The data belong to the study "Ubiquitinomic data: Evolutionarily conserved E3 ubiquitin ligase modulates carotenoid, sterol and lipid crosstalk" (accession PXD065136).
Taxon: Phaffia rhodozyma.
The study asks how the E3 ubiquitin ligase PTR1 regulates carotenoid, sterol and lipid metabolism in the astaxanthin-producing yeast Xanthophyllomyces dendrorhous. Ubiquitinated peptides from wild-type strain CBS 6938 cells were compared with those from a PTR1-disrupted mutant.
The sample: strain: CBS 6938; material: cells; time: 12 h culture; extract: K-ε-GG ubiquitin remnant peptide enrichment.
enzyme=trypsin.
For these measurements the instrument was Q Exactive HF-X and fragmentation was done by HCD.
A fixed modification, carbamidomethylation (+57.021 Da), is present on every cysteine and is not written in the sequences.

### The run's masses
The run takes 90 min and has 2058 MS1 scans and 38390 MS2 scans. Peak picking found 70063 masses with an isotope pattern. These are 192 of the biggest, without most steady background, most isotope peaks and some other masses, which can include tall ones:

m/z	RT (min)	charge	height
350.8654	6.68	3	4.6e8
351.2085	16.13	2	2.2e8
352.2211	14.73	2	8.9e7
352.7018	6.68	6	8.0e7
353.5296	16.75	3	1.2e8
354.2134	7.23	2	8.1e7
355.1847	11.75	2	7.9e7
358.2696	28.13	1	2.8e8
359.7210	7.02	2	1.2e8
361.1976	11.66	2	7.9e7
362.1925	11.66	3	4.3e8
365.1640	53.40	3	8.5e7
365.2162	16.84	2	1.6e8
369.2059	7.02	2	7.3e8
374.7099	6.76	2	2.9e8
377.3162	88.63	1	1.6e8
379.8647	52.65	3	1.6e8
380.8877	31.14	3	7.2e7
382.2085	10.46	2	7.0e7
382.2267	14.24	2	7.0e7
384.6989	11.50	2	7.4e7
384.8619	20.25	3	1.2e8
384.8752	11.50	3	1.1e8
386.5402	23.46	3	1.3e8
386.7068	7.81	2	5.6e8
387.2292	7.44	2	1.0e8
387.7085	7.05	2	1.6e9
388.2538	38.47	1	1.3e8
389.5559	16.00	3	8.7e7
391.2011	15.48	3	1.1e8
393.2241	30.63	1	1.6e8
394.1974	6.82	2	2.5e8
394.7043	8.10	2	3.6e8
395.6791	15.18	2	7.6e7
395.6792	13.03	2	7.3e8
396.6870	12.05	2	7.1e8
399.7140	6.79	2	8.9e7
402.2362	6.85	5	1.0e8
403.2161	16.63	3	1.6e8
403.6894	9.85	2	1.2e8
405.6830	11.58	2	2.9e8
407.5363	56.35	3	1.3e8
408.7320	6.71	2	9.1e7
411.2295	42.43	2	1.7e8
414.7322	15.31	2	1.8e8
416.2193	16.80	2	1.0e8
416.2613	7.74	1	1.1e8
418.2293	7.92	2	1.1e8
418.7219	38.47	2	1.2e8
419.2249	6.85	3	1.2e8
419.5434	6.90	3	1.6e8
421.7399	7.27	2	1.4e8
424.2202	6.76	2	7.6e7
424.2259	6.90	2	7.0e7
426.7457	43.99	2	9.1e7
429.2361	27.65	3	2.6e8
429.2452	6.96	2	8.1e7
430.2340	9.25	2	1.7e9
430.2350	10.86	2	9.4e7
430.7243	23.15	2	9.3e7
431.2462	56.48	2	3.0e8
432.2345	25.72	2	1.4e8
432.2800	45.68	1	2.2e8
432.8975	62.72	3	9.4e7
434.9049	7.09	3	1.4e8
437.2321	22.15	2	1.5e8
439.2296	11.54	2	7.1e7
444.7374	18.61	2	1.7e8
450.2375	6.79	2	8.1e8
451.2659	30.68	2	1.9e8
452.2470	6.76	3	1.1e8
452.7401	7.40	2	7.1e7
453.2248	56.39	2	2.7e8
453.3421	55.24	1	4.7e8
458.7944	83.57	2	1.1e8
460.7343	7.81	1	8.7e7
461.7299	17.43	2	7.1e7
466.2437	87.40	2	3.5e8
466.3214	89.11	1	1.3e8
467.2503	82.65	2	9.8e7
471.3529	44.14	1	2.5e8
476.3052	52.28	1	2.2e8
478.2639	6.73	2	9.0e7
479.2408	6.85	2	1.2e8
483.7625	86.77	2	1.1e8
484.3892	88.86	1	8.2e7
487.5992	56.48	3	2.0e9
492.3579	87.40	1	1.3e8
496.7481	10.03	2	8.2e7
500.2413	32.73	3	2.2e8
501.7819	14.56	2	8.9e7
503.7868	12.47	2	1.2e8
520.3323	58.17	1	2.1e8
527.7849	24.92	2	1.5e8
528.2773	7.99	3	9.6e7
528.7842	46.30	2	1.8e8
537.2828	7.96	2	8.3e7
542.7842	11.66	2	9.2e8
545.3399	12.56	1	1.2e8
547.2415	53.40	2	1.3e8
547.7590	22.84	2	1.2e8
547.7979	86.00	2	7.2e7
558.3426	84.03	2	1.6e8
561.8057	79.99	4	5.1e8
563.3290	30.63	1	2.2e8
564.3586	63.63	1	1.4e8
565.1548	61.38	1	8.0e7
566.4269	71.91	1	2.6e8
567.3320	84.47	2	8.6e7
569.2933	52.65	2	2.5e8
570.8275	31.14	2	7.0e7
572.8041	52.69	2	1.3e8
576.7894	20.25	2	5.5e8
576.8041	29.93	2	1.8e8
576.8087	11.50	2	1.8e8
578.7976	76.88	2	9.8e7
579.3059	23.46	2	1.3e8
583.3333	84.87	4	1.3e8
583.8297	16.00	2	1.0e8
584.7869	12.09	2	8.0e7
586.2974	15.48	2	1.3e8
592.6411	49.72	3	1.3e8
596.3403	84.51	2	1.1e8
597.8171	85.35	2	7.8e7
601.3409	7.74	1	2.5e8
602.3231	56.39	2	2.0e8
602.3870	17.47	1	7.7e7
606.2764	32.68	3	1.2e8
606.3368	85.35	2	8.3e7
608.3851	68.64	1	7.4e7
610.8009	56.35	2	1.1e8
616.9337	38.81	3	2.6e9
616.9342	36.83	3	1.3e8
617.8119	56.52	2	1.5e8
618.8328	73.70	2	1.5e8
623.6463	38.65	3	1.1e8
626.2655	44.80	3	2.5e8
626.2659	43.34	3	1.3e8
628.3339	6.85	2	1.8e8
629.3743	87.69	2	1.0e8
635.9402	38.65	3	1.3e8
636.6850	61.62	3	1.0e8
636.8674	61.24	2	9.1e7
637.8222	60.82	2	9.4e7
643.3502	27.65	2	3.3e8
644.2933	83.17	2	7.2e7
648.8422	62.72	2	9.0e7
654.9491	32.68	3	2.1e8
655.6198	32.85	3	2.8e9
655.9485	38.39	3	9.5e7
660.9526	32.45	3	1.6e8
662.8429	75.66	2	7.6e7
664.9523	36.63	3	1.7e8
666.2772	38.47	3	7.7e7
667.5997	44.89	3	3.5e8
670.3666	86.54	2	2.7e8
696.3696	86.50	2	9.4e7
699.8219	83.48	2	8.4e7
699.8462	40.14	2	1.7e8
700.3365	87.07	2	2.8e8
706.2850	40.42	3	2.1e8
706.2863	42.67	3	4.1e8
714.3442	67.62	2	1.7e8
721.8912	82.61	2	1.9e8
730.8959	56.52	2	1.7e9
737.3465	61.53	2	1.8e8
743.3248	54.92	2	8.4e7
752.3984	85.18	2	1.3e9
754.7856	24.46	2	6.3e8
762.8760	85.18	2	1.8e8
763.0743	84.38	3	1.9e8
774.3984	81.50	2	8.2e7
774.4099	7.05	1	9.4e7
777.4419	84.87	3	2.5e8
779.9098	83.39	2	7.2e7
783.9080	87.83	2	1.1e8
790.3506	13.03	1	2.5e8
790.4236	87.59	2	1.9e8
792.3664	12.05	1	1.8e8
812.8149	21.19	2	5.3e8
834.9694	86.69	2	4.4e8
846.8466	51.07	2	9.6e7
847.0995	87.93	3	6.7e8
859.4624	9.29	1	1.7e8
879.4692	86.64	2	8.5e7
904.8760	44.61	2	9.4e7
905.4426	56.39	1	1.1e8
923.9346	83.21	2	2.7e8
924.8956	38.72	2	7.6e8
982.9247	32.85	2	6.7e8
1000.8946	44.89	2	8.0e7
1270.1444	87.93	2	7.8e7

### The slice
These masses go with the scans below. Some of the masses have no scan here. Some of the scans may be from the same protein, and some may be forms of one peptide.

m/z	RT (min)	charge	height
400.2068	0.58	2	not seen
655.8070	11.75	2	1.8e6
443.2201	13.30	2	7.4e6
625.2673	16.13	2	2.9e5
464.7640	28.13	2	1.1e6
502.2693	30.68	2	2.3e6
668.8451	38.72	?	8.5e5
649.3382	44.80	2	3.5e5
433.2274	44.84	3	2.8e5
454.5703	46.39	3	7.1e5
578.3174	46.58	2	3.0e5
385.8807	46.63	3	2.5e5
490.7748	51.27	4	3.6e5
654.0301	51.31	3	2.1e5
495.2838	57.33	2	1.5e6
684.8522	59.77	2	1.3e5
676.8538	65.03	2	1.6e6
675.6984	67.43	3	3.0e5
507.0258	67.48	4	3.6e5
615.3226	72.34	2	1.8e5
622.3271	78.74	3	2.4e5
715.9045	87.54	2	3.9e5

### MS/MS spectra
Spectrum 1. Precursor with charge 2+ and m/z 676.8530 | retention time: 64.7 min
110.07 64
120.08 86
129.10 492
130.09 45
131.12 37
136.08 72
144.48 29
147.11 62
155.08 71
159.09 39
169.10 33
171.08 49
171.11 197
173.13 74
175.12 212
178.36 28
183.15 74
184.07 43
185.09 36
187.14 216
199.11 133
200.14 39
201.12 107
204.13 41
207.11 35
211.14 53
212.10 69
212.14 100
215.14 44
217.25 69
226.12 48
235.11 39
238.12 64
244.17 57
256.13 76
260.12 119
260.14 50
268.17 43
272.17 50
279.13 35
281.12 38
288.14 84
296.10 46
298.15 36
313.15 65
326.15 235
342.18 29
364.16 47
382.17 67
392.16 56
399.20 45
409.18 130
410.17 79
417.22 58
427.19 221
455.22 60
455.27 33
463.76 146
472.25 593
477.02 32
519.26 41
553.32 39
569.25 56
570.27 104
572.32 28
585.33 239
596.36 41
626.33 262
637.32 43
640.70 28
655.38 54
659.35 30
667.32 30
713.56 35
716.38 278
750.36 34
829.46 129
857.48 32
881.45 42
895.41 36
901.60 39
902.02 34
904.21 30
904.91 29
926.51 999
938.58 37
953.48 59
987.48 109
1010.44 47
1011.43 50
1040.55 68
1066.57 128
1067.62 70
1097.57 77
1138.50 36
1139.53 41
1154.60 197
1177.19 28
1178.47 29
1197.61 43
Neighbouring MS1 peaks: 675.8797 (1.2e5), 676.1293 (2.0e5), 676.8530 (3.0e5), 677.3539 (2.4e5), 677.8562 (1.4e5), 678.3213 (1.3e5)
Peptide: TPGGNPLMIPAER
Confidence in the match: very strong, 99%
Labelled peaks: 926.51 [y8]; 472.25 [y4]; 716.38 [y6]; 626.33 [y12 2+]; 585.33 [y5]; 326.15 [int PGGN]; 427.19 [b5]; 175.12 [y1]; 171.11 [a2]; 1154.60 [y11]; 463.76 [y8 2+]; 199.11 [b2]; 409.18 [b5-H2O]; 829.46 [y7]; 410.17 [b5-NH3]; 1097.57 [y10]; 256.13 [b3]; 183.15 [int PL-CO]; 155.08 [int PG]; 212.10 [int NP]; 1040.55 [y9]; 313.15 [b4]; 238.12 [b3-H2O]; 455.22 [y4-NH3]; 211.14 [int PL]; 399.20 [a5]; 637.32 [b7]; 881.45 [b9]; 750.36 [b8-H2O]; 455.27 [int PLMI]; 169.10 [int PA]; 342.18 [int PLM]

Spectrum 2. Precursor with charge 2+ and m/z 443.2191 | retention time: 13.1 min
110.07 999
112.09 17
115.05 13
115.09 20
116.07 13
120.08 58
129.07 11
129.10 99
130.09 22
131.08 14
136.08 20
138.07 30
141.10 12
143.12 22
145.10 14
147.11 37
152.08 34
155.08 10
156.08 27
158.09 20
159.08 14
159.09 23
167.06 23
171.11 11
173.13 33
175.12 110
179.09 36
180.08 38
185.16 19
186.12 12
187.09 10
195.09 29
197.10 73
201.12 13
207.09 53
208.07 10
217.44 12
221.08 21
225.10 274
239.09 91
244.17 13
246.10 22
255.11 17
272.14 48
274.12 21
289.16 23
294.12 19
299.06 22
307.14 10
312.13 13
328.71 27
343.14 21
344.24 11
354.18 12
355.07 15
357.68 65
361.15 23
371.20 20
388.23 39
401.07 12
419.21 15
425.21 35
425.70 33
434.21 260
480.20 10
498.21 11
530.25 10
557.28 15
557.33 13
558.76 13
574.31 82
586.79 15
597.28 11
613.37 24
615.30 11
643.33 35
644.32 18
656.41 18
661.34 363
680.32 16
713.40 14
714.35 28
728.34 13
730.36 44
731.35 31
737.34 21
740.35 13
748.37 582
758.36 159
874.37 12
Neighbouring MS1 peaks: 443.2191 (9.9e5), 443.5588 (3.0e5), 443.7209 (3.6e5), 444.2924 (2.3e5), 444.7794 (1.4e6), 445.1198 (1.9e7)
Peptide: HSSWVNR
Confidence in the match: very strong, 99%
Labelled peaks: 110.07 [immonium H]; 748.37 [y6]; 661.34 [y5]; 225.10 [b2]; 434.21 [p-H2O 2+]; 175.12 [y1]; 574.31 [y4]; 197.10 [a2]; 207.09 [b2-H2O]; 272.14 [y2-NH3]; 730.36 [y6-H2O]; 388.23 [y3]; 643.33 [y5-H2O]; 731.35 [y6-NH3]; 159.09 [immonium W]; 289.16 [y2]; 361.15 [int SSW]; 274.12 [int SW]; 343.14 [int SSW-H2O]; 158.09 [y1-NH3]; 371.20 [y3-NH3]; 294.12 [b3-H2O]; 644.32 [y5-NH3]; 112.09 [immonium R-NH3]; 557.28 [y4-NH3]; 312.13 [b3]; 498.21 [b4]; 597.28 [b5]; 480.20 [b4-H2O]

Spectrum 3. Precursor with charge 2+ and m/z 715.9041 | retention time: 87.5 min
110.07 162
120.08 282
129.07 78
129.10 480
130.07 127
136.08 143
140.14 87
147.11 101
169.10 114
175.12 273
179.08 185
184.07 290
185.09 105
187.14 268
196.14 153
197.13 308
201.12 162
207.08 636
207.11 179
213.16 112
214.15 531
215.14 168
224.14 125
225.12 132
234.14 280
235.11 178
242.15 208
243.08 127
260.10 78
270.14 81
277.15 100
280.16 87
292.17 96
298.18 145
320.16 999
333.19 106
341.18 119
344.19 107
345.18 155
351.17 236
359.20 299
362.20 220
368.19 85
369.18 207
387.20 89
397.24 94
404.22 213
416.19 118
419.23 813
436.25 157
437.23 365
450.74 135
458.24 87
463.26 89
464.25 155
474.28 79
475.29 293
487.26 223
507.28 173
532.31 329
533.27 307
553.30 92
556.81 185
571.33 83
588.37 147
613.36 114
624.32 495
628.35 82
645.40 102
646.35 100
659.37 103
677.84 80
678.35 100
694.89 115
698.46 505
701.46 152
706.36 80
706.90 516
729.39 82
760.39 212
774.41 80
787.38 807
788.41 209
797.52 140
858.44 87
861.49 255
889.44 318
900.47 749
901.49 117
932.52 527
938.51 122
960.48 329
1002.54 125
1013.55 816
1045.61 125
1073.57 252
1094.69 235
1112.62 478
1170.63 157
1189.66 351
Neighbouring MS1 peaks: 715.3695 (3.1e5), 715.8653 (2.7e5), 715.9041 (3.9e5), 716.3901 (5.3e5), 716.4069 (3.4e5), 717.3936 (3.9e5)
Peptide: QLGSIACLLLQSK
Confidence in the match: very strong, 99%
Labelled peaks: 214.15 [a2]; 932.52 [y8]; 706.90 [p-H2O 2+]; 129.10 [y1-H2O]; 1189.66 [y11]; 475.29 [y4]; 234.14 [y2]; 861.49 [y7]; 362.20 [y3]; 242.15 [b2]; 369.18 [b4-NH3]; 345.18 [y3-NH3]; 701.46 [y6]; 588.37 [y5]; 225.12 [b2-NH3]; 224.14 [b2-H2O]; 1045.61 [y9]; 938.51 [b9-H2O]; 344.19 [y3-H2O]; 147.11 [y1]; 553.30 [b6-NH3]; 387.20 [int CLL]; 458.24 [int IACL]; 368.19 [b4-H2O]
Further peaks fit a co-eluting peptide: TIKPGMTLTEIAENIEAGTR (3+), giving 175.12 [y1]; 215.14 [b2]; 333.19 [y3]; 404.22 [y4]; 533.27 [y5]; 628.35 [b6]; 646.35 [y6]; 729.39 [b7]; 760.39 [y7]; 889.44 [y8]; 960.48 [y9]

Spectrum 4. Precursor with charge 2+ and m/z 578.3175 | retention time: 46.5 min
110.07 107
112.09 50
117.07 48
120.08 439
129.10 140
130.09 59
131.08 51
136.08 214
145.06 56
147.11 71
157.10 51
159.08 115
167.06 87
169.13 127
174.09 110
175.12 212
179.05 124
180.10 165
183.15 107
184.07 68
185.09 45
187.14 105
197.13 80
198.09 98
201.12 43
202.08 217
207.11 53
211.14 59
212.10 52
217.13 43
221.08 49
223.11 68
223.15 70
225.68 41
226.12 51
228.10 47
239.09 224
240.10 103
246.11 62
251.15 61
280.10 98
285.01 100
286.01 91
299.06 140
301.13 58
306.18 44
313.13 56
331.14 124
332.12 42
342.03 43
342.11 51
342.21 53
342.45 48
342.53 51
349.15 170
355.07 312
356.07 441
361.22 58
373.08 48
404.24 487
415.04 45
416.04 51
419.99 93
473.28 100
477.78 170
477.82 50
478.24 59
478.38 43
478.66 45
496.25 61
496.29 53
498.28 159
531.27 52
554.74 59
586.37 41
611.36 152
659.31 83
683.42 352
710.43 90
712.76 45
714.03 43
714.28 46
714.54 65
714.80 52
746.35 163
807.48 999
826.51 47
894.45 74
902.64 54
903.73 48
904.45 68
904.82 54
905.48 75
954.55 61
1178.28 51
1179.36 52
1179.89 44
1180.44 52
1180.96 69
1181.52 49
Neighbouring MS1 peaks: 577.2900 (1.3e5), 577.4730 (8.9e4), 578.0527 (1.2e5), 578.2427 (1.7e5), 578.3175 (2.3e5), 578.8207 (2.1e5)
Peptide: NSFPVIHSVR
Confidence in the match: very strong, 99%
Labelled peaks: 807.48 [y7]; 404.24 [y7 2+]; 120.08 [immonium F]; 202.08 [b2]; 175.12 [y1]; 349.15 [b3]; 477.78 [y8 2+]; 498.28 [y4]; 611.36 [y5]; 331.14 [b3-H2O]; 174.09 [a2]; 110.07 [immonium H]; 710.43 [y6]; 184.07 [b2-H2O]; 954.55 [y8]; 361.22 [y3]; 112.09 [immonium R-NH3]; 306.18 [y5 2+]; 332.12 [b3-NH3]

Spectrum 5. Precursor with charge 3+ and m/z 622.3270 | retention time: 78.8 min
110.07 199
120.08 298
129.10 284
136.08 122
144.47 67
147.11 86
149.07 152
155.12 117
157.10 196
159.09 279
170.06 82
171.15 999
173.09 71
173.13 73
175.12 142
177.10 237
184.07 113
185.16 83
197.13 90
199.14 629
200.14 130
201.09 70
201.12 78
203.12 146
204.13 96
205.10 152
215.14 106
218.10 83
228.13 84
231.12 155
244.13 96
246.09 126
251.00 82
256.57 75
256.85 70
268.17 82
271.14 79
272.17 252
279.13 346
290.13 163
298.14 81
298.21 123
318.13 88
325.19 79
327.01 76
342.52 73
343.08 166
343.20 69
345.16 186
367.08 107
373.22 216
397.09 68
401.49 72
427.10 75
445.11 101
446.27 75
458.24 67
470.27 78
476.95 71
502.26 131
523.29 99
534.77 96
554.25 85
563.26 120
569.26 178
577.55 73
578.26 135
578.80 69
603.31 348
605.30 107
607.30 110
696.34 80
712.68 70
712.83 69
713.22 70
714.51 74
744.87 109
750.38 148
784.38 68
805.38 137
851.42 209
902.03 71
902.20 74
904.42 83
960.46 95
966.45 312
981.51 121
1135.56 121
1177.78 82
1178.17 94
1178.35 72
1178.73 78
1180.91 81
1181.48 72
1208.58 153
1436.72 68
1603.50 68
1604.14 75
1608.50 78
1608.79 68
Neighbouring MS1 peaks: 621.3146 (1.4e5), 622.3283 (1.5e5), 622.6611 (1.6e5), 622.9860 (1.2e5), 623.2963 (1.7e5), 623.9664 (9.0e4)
Peptide: VVVMNLK[GG]DTFTETPR selected as M+1
Confidence in the match: very strong, 99%
Labelled peaks: 171.15 [a2]; 199.14 [b2]; 603.31 [y5]; 966.45 [y8]; 120.08 [immonium F]; 272.17 [y2]; 373.22 [y3]; 851.42 [y7]; 345.16 [int VMN]; 1208.58 [y9]; 750.38 [y6]; 175.12 [y1]; 502.26 [y4]; 298.21 [b3]; 470.27 [int NLK[GG]]; 458.24 [int VMNL]

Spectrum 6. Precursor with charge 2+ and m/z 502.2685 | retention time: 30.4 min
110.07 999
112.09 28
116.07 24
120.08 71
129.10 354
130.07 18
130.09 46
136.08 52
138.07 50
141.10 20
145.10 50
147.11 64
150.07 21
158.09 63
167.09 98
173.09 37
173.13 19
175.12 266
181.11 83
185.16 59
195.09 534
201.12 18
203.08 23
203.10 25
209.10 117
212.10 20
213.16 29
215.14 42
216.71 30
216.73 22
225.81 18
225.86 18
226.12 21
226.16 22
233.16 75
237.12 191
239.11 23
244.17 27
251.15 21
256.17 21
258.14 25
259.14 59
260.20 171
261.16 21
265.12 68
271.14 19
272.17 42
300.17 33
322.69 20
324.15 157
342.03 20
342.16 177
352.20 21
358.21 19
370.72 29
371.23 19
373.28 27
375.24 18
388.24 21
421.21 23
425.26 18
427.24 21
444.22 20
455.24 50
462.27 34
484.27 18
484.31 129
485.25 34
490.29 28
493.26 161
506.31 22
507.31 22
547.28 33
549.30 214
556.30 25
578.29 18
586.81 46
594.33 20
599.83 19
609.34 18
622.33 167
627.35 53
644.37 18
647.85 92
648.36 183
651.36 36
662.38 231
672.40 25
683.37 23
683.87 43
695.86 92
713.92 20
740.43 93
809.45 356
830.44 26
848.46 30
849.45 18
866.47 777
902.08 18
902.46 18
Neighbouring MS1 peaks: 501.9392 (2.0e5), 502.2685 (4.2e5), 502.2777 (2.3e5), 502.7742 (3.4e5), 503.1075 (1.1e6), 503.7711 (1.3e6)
Peptide: HGFISSVTR
Confidence in the match: very strong, 99%
Labelled peaks: 110.07 [immonium H]; 866.47 [y8]; 195.09 [b2]; 809.45 [y7]; 175.12 [y1]; 662.38 [y6]; 549.30 [y5]; 342.16 [b3]; 493.26 [p-H2O 2+]; 324.15 [b3-H2O]; 167.09 [a2]; 233.16 [int FI-CO]; 120.08 [immonium F]; 158.09 [y1-NH3]; 259.14 [y2-NH3]; 455.24 [b4]; 462.27 [y4]; 848.46 [y8-H2O]; 112.09 [immonium R-NH3]; 261.16 [int FI]; 427.24 [a4]; 322.69 [y6-H2O 2+]; 173.13 [int IS-CO]; 358.21 [y3-NH3]; 375.24 [y3]; 201.12 [int IS]; 849.45 [y8-NH3]; 644.37 [y6-H2O]

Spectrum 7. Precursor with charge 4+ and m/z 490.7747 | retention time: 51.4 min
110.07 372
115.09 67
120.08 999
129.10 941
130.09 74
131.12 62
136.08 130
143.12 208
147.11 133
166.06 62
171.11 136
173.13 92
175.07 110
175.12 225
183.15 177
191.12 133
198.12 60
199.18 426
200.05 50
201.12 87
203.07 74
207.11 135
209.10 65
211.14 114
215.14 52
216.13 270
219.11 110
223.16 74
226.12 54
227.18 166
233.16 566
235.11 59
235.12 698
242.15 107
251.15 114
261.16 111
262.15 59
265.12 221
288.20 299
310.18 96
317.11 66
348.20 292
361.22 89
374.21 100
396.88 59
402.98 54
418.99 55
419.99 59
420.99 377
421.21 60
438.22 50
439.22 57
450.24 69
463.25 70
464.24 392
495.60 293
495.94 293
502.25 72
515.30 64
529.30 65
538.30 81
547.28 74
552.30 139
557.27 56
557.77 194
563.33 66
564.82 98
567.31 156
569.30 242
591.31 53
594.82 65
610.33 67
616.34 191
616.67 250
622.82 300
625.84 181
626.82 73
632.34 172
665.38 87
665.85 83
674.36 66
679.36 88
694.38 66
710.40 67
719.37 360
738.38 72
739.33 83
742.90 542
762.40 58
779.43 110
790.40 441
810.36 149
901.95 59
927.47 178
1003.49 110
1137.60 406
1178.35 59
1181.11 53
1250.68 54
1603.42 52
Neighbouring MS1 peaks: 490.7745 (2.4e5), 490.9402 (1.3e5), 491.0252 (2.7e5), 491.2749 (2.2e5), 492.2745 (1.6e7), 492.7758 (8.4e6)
Peptide: LFSKPHLPIHASSQEIR
Confidence in the match: very strong, 99%
Labelled peaks: 120.08 [immonium F]; 233.16 [a2]; 742.90 [y13 2+]; 790.40 [y7]; 1137.60 [y10]; 464.24 [y8 2+]; 110.07 [immonium H]; 719.37 [y6]; 288.20 [y2]; 495.94 [y13 3+ iso1]; 495.60 [y13 3+]; 348.20 [int PHL]; 616.67 [y16 3+ iso1]; 569.30 [y10 2+]; 175.12 [y1]; 616.34 [y16 3+]; 625.84 [y11 2+]; 927.47 [y8]; 632.34 [y5]; 567.31 [y15 3+]; 261.16 [b2]; 538.30 [y14 3+]; 463.25 [y12 3+]; 450.24 [int SKPH]; 710.40 [b6]; 694.38 [y12 2+]; 1250.68 [y11]
Further peaks fit a co-eluting peptide: DSNLLEYK (2+), giving 147.11 [y1]; 203.07 [b2]; 310.18 [y2]; 317.11 [b3]; 439.22 [y3]; 552.30 [y4]; 665.38 [y5]; 779.43 [y6]

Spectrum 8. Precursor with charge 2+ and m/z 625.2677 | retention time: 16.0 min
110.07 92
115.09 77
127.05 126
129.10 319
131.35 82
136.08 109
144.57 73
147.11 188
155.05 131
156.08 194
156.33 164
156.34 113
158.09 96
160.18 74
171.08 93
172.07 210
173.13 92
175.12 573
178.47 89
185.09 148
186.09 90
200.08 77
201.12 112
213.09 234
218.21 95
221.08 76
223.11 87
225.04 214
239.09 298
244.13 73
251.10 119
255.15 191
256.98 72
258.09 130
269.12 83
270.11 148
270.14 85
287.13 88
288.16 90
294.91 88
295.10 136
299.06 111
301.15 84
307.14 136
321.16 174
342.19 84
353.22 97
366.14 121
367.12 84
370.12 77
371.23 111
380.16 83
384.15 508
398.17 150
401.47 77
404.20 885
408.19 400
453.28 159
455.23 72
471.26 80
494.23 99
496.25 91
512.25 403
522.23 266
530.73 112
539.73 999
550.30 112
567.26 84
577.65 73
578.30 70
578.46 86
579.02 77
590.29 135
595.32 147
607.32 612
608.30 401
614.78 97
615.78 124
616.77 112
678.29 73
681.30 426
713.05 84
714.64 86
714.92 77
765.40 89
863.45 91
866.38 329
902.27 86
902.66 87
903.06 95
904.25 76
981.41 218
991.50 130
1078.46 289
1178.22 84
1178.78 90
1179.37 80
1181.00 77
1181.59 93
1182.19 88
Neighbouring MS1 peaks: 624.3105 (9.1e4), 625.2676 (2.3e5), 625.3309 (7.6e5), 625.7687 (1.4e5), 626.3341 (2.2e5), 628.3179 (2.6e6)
Peptide: GNPDGQGGYPCK
Confidence in the match: very strong, 99%
Labelled peaks: 539.73 [y10 2+]; 404.20 [y3]; 384.15 [b4]; 681.30 [y6]; 866.38 [y8]; 129.10 [y1-H2O]; 1078.46 [y10]; 981.41 [y9]; 172.07 [b2]; 147.11 [y1]; 398.17 [int PDGQ]; 270.11 [int PDG]; 307.14 [y2]; 155.05 [b2-NH3]; 366.14 [b4-H2O]; 530.73 [y10-H2O 2+]; 136.08 [immonium Y]; 567.26 [y4]; 367.12 [b4-NH3]; 269.12 [b3]

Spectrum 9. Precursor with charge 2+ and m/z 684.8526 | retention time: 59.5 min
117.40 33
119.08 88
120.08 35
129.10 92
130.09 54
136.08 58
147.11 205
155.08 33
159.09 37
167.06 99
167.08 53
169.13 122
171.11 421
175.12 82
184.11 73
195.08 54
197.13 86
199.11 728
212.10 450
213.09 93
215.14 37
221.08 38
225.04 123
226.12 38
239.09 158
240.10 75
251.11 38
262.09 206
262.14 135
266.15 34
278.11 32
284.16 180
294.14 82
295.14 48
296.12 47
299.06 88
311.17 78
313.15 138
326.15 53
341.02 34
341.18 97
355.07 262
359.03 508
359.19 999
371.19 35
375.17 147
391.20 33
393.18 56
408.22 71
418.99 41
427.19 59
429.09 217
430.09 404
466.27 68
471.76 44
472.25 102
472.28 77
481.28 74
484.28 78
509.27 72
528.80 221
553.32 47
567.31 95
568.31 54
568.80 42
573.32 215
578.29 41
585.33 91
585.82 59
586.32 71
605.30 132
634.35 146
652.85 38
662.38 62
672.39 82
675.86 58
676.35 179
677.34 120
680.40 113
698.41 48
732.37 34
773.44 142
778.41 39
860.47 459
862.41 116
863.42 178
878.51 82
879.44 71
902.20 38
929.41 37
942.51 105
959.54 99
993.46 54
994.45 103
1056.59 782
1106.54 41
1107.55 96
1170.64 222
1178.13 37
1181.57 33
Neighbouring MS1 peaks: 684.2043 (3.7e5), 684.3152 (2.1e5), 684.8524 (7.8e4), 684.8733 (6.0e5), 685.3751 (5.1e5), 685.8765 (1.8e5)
Compared with scan 1, this peptide measures about 16.00 Da heavier. The peaks in common include that scan's b2, b4, b5, y1, y4 and y5. Moved by the same mass, divided by the ion's charge: that scan's y6 to 732.37, y8 to 942.51, y8 2+ to 471.76.
Peptide: TPGGNPLM[Oxidation]IPAER
Confidence in the match: very strong, 99%
Labelled peaks: 199.11 [b2]; 171.11 [a2]; 313.15 [b4]; 942.51 [y8]; 472.25 [y4]; 585.33 [y5]; 175.12 [y1]; 878.51 [y8-CH4SO]; 879.44 [b9-H2O]; 427.19 [b5]; 568.31 [y5-NH3]; 295.14 [b4-H2O]; 471.76 [y8 2+]; 652.85 [p-CH4SO 2+]; 732.37 [y6]
Further peaks fit a co-eluting peptide: TPNPVSTVTLPDK (2+), giving 147.11 [y1]; 262.14 [y2]; 359.19 [y3]; 472.28 [y4]; 509.27 [b5]; 573.32 [y5]; 672.39 [y6]; 773.44 [y7]; 860.47 [y8]; 959.54 [y9]; 1056.59 [y10]; 1170.64 [y11]

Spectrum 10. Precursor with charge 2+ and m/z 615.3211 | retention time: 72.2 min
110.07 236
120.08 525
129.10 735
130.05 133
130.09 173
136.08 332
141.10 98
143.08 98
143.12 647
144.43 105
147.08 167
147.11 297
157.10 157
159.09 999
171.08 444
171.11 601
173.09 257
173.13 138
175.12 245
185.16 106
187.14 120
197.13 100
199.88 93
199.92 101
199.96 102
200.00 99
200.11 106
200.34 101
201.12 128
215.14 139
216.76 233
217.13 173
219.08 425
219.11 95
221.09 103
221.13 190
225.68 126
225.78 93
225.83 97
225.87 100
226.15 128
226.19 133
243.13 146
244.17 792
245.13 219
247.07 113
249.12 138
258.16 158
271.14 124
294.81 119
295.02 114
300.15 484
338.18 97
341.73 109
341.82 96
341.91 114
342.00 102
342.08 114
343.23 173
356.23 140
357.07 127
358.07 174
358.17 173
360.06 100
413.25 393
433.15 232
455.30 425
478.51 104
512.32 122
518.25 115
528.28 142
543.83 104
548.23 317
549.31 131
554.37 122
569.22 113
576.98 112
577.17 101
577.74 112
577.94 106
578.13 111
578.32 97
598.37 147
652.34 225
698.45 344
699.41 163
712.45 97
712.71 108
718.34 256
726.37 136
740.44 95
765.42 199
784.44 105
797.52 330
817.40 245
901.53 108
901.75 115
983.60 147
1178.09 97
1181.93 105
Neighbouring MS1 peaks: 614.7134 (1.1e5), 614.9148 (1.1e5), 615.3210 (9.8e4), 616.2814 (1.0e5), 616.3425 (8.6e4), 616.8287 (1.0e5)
Peptide: GLELVGLK[GG]DGD
Confidence in the match: weak, 45%
Labelled peaks: 143.12 [a2]; 171.11 [b2]; 300.15 [b3]; 548.23 [y4]; 718.34 [y6]; 817.40 [y7]

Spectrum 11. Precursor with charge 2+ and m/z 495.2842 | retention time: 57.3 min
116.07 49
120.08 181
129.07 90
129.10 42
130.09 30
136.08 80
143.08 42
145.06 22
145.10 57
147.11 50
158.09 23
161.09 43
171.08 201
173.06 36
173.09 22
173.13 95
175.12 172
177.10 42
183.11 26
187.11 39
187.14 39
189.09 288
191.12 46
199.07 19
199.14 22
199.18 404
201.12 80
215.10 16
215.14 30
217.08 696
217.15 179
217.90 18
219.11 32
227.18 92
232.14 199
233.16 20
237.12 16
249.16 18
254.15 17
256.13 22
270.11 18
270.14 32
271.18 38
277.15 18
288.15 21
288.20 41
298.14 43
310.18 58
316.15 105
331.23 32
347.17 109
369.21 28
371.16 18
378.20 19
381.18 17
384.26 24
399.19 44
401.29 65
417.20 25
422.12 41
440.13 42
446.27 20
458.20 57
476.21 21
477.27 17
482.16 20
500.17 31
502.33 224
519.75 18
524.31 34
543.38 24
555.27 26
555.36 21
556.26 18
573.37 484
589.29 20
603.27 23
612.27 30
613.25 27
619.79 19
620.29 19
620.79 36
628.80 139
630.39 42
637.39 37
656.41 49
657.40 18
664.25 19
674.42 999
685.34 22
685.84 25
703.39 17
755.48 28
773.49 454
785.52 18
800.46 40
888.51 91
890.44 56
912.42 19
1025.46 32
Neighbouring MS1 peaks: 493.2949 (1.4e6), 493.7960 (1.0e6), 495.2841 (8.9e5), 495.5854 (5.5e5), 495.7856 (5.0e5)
Peptide: TDVTATLLR
Confidence in the match: very strong, 99%
Labelled peaks: 674.42 [y6]; 217.08 [b2]; 573.37 [y5]; 773.49 [y7]; 199.18 [int LL-CO]; 189.09 [a2]; 502.33 [y4]; 175.12 [y1]; 316.15 [b3]; 173.13 [int VT-CO]; 227.18 [int LL]; 888.51 [y8]; 201.12 [int VT]; 401.29 [y3]; 145.10 [int TA-CO]; 656.41 [y6-H2O]; 399.19 [b4-H2O]; 298.14 [b3-H2O]; 288.20 [y2]; 187.11 [int DV-CO]; 187.14 [int TL-CO]; 271.18 [y2-NH3]; 215.14 [int TL]; 755.48 [y7-H2O]; 183.11 [int VT-H2O]; 417.20 [b4]; 384.26 [y3-NH3]; 158.09 [y1-NH3]; 173.09 [int TA]; 288.15 [a3]; 555.36 [y5-H2O]; 199.07 [b2-H2O]; 215.10 [int DV]

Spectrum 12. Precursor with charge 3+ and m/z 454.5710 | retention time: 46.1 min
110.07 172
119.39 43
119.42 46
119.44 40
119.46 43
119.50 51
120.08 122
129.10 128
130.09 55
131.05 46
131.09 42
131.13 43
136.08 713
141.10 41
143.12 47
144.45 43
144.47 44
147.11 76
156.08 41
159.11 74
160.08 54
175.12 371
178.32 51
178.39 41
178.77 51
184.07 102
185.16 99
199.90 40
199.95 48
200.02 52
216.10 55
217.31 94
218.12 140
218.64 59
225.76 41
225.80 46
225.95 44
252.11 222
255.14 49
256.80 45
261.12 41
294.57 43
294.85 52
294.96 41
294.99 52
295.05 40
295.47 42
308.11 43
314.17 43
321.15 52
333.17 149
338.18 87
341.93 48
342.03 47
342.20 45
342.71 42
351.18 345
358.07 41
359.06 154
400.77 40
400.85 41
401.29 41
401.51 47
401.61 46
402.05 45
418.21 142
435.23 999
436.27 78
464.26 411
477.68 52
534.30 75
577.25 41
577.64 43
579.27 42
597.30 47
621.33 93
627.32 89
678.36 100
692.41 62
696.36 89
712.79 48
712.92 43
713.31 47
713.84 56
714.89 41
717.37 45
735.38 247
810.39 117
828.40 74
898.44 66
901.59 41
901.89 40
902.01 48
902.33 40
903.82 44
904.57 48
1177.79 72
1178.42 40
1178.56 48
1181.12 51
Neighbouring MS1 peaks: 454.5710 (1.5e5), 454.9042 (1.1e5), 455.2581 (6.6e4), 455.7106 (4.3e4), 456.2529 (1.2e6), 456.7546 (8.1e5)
Peptide: unknown

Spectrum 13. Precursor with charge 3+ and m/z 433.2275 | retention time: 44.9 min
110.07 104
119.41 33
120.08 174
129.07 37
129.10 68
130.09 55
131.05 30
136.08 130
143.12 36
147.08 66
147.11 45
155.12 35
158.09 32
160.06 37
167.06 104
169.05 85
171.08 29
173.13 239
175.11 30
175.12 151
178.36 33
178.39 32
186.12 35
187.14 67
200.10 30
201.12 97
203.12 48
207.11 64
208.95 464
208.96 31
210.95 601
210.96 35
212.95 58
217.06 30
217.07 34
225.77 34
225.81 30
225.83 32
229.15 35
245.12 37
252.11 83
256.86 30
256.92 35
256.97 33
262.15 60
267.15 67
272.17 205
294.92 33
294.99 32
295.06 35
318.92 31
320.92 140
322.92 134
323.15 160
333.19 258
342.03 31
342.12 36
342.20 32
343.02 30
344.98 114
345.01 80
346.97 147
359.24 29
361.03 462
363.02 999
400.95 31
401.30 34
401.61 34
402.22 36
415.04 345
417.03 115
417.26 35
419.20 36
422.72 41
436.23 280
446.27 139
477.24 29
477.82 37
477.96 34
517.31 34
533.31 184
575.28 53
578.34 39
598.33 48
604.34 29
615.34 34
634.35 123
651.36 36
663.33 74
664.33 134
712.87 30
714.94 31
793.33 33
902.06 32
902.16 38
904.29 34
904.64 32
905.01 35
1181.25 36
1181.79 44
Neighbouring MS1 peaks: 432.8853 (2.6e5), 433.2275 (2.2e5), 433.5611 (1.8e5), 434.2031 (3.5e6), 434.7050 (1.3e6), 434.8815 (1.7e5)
Peptide: NHALPMTSLASR
Confidence in the match: very strong, 99%
Labelled peaks: 436.23 [b4]; 333.19 [y3]; 533.31 [y5]; 323.15 [b3]; 175.12 [y1]; 446.27 [y4]; 664.33 [b6]; 634.35 [y6]; 110.07 [immonium H]; 252.11 [b2]; 267.15 [b5 2+]; 262.15 [y2]; 422.72 [y8-H2O 2+]; 245.12 [y2-NH3]; 419.20 [b4-NH3]; 158.09 [y1-NH3]

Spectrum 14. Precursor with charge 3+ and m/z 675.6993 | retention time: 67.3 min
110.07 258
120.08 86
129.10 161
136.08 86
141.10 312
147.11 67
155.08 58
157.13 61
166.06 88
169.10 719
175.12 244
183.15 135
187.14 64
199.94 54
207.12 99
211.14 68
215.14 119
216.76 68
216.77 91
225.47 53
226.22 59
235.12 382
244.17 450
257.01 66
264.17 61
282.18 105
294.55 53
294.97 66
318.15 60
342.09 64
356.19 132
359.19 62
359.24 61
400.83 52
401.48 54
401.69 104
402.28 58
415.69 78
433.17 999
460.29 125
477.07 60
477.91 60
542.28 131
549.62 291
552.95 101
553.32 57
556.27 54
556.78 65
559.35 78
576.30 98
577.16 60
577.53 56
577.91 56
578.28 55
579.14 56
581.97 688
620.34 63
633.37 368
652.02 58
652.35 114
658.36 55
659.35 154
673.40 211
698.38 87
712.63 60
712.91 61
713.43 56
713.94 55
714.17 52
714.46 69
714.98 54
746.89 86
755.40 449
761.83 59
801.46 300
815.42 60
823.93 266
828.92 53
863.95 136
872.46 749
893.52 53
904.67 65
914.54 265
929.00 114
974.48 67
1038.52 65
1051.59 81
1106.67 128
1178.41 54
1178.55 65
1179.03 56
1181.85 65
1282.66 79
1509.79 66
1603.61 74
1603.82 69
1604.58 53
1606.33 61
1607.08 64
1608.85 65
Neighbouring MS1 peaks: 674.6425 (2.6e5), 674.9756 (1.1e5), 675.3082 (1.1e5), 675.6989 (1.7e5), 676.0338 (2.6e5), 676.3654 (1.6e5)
Peptide: APLPHNLCAHLQNVTLAR
Confidence in the match: very strong, 99%
Labelled peaks: 872.46 [y15 2+]; 169.10 [b2]; 581.97 [y15 3+]; 755.40 [y13 2+]; 141.10 [a2]; 801.46 [y7]; 823.93 [y14 2+]; 914.54 [y8]; 110.07 [immonium H]; 175.12 [y1]; 673.40 [y6]; 863.95 [y15-NH3 2+]; 356.19 [int LQN]; 460.29 [y4]; 929.00 [y16 2+]; 652.35 [y17 3+ iso1]; 282.18 [b3]; 698.38 [y12 2+]; 746.89 [y13-NH3 2+]; 1051.59 [y9]; 1282.66 [y11]; 559.35 [y5]; 974.48 [b9]; 1509.79 [y13]; 556.78 [b10 2+ iso1]; 359.24 [y3]; 264.17 [b3-H2O]; 815.42 [y14-NH3 2+]; 652.02 [y17 3+]; 556.27 [b10 2+]

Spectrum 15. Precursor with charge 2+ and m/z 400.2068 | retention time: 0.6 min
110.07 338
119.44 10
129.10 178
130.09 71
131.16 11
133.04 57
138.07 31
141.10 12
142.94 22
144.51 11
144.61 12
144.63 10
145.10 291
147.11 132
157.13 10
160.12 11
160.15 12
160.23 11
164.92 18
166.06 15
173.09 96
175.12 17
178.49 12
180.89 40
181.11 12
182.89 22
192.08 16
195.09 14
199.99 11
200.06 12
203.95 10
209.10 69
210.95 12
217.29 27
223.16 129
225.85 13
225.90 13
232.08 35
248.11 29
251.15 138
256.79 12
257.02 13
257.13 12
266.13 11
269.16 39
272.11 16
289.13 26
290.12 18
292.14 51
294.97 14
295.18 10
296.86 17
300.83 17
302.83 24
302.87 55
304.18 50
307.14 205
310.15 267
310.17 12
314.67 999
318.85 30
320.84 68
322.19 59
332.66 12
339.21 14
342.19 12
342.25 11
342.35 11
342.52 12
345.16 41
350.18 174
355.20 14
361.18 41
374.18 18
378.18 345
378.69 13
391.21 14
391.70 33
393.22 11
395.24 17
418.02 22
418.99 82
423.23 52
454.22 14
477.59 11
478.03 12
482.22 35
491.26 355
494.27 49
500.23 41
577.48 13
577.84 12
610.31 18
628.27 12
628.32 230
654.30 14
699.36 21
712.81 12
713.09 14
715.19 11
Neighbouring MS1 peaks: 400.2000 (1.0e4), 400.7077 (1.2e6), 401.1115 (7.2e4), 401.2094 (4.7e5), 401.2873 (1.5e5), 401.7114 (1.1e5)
Peptide: no peptide assigned

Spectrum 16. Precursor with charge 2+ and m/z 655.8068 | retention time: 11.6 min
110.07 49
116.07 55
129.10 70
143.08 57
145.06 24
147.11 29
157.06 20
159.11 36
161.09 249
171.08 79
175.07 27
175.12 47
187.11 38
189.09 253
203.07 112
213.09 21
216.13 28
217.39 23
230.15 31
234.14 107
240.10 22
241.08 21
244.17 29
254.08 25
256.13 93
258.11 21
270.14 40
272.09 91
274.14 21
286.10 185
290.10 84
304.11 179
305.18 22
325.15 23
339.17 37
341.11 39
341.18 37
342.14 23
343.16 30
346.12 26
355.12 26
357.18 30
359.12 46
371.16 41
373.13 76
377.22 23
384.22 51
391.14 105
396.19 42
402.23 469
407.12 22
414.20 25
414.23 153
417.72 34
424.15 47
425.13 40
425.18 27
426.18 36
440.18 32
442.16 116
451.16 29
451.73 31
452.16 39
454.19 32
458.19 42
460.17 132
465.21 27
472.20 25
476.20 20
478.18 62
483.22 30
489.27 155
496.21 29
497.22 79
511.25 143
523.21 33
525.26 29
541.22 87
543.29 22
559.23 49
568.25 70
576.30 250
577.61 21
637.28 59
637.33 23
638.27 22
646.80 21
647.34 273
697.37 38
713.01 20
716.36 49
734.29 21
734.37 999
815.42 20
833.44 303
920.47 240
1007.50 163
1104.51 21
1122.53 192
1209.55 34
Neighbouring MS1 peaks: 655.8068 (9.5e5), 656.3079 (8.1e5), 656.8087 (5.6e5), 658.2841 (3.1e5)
Peptide: TSDSSVSASSPASK
Confidence in the match: very strong, 99%
Labelled peaks: 734.37 [y8]; 402.23 [y4]; 833.44 [y9]; 647.34 [y7]; 189.09 [b2]; 576.30 [y6]; 161.09 [a2]; 920.47 [y10]; 1122.53 [y12]; 286.10 [b3-H2O]; 304.11 [b3]; 1007.50 [y11]; 489.27 [y5]; 460.17 [b5-H2O]; 203.07 [int SD]; 234.14 [y2]; 391.14 [b4]; 256.13 [int SPA]; 272.09 [int SDS-H2O]; 290.10 [int SDS]; 171.08 [b2-H2O]; 373.13 [b4-H2O]; 129.10 [y1-H2O]; 478.18 [b5]; 384.22 [y4-H2O]; 559.23 [b6-H2O]; 716.36 [y8-H2O]; 187.11 [int SV]; 159.11 [int SV-CO]; 1209.55 [y13]; 451.73 [y10-H2O 2+]; 343.16 [int ASSP]; 147.11 [y1]; 216.13 [y2-H2O]; 175.07 [int SS]; 305.18 [y3]; 274.14 [int SSV]; 646.80 [p-H2O 2+]; 1104.51 [y12-H2O]; 157.06 [int SS-H2O]; 815.42 [y9-H2O]

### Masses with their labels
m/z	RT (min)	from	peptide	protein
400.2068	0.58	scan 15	unknown	-
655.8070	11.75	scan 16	TSDSSVSASSPASK	RNA polymerase I 49 kDa subunit (A0A0F7SYP1)
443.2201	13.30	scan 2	HSSWVNR	RNA polymerase I 49 kDa subunit (A0A0F7SYP1)
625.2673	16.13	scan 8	GNPDGQGGYPCK	RNA polymerase I 49 kDa subunit (A0A0F7SYP1)
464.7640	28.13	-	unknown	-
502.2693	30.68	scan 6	HGFISSVTR	Ribosomal protein S8 (A0A0F7SVX9)
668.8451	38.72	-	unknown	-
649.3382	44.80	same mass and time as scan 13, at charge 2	NHALPMTSLASR	F1-ATP synthase assembly protein (A0A0F7SQV3)
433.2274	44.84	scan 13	NHALPMTSLASR	F1-ATP synthase assembly protein (A0A0F7SQV3)
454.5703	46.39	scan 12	unknown	-
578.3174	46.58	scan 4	NSFPVIHSVR	Ribosomal protein S8 (A0A0F7SVX9)
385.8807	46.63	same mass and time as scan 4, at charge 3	NSFPVIHSVR	Ribosomal protein S8 (A0A0F7SVX9)
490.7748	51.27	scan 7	LFSKPHLPIHASSQEIR	Ribosomal protein S8 (A0A0F7SVX9)
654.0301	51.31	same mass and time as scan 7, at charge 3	LFSKPHLPIHASSQEIR	Ribosomal protein S8 (A0A0F7SVX9)
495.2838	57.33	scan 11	TDVTATLLR	F1-ATP synthase assembly protein (A0A0F7SQV3)
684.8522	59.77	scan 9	TPGGNPLM[Oxidation]IPAER	F1-ATP synthase assembly protein (A0A0F7SQV3)
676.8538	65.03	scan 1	TPGGNPLMIPAER	F1-ATP synthase assembly protein (A0A0F7SQV3)
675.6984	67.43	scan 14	APLPHNLCAHLQNVTLAR	Ribosomal protein S8 (A0A0F7SVX9)
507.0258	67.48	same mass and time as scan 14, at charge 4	APLPHNLCAHLQNVTLAR	Ribosomal protein S8 (A0A0F7SVX9)
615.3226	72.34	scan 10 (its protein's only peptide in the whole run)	GLELVGLK[GG]DGD (only a guess)	Diphthamide biosynthesis protein 3 (A0A0F7SPT8), if the peptide is right (rests on one peptide)
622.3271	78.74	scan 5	VVVMNLK[GG]DTFTETPR selected as M+1	RNA polymerase I 49 kDa subunit (A0A0F7SYP1)
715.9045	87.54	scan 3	QLGSIACLLLQSK	F1-ATP synthase assembly protein (A0A0F7SQV3)

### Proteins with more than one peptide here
- Scans 1, 3, 9, 11 and 13: 4 peptides of F1-ATP synthase assembly protein (A0A0F7SQV3, Phaffia rhodozyma). These scans cover residues 121-133, 153-164, 184-192 and 324-336 of its 336 residues.
- Scans 2, 5, 8 and 16: 4 peptides of RNA polymerase I 49 kDa subunit (A0A0F7SYP1, Phaffia rhodozyma). These scans cover residues 20-33, 104-115, 277-283 and 335-349 of its 449 residues.
- Scans 4, 6, 7 and 14: 4 peptides of Ribosomal protein S8 (A0A0F7SVX9, Phaffia rhodozyma). These scans cover residues 2-19, 41-49 and 83-109 of its 158 residues.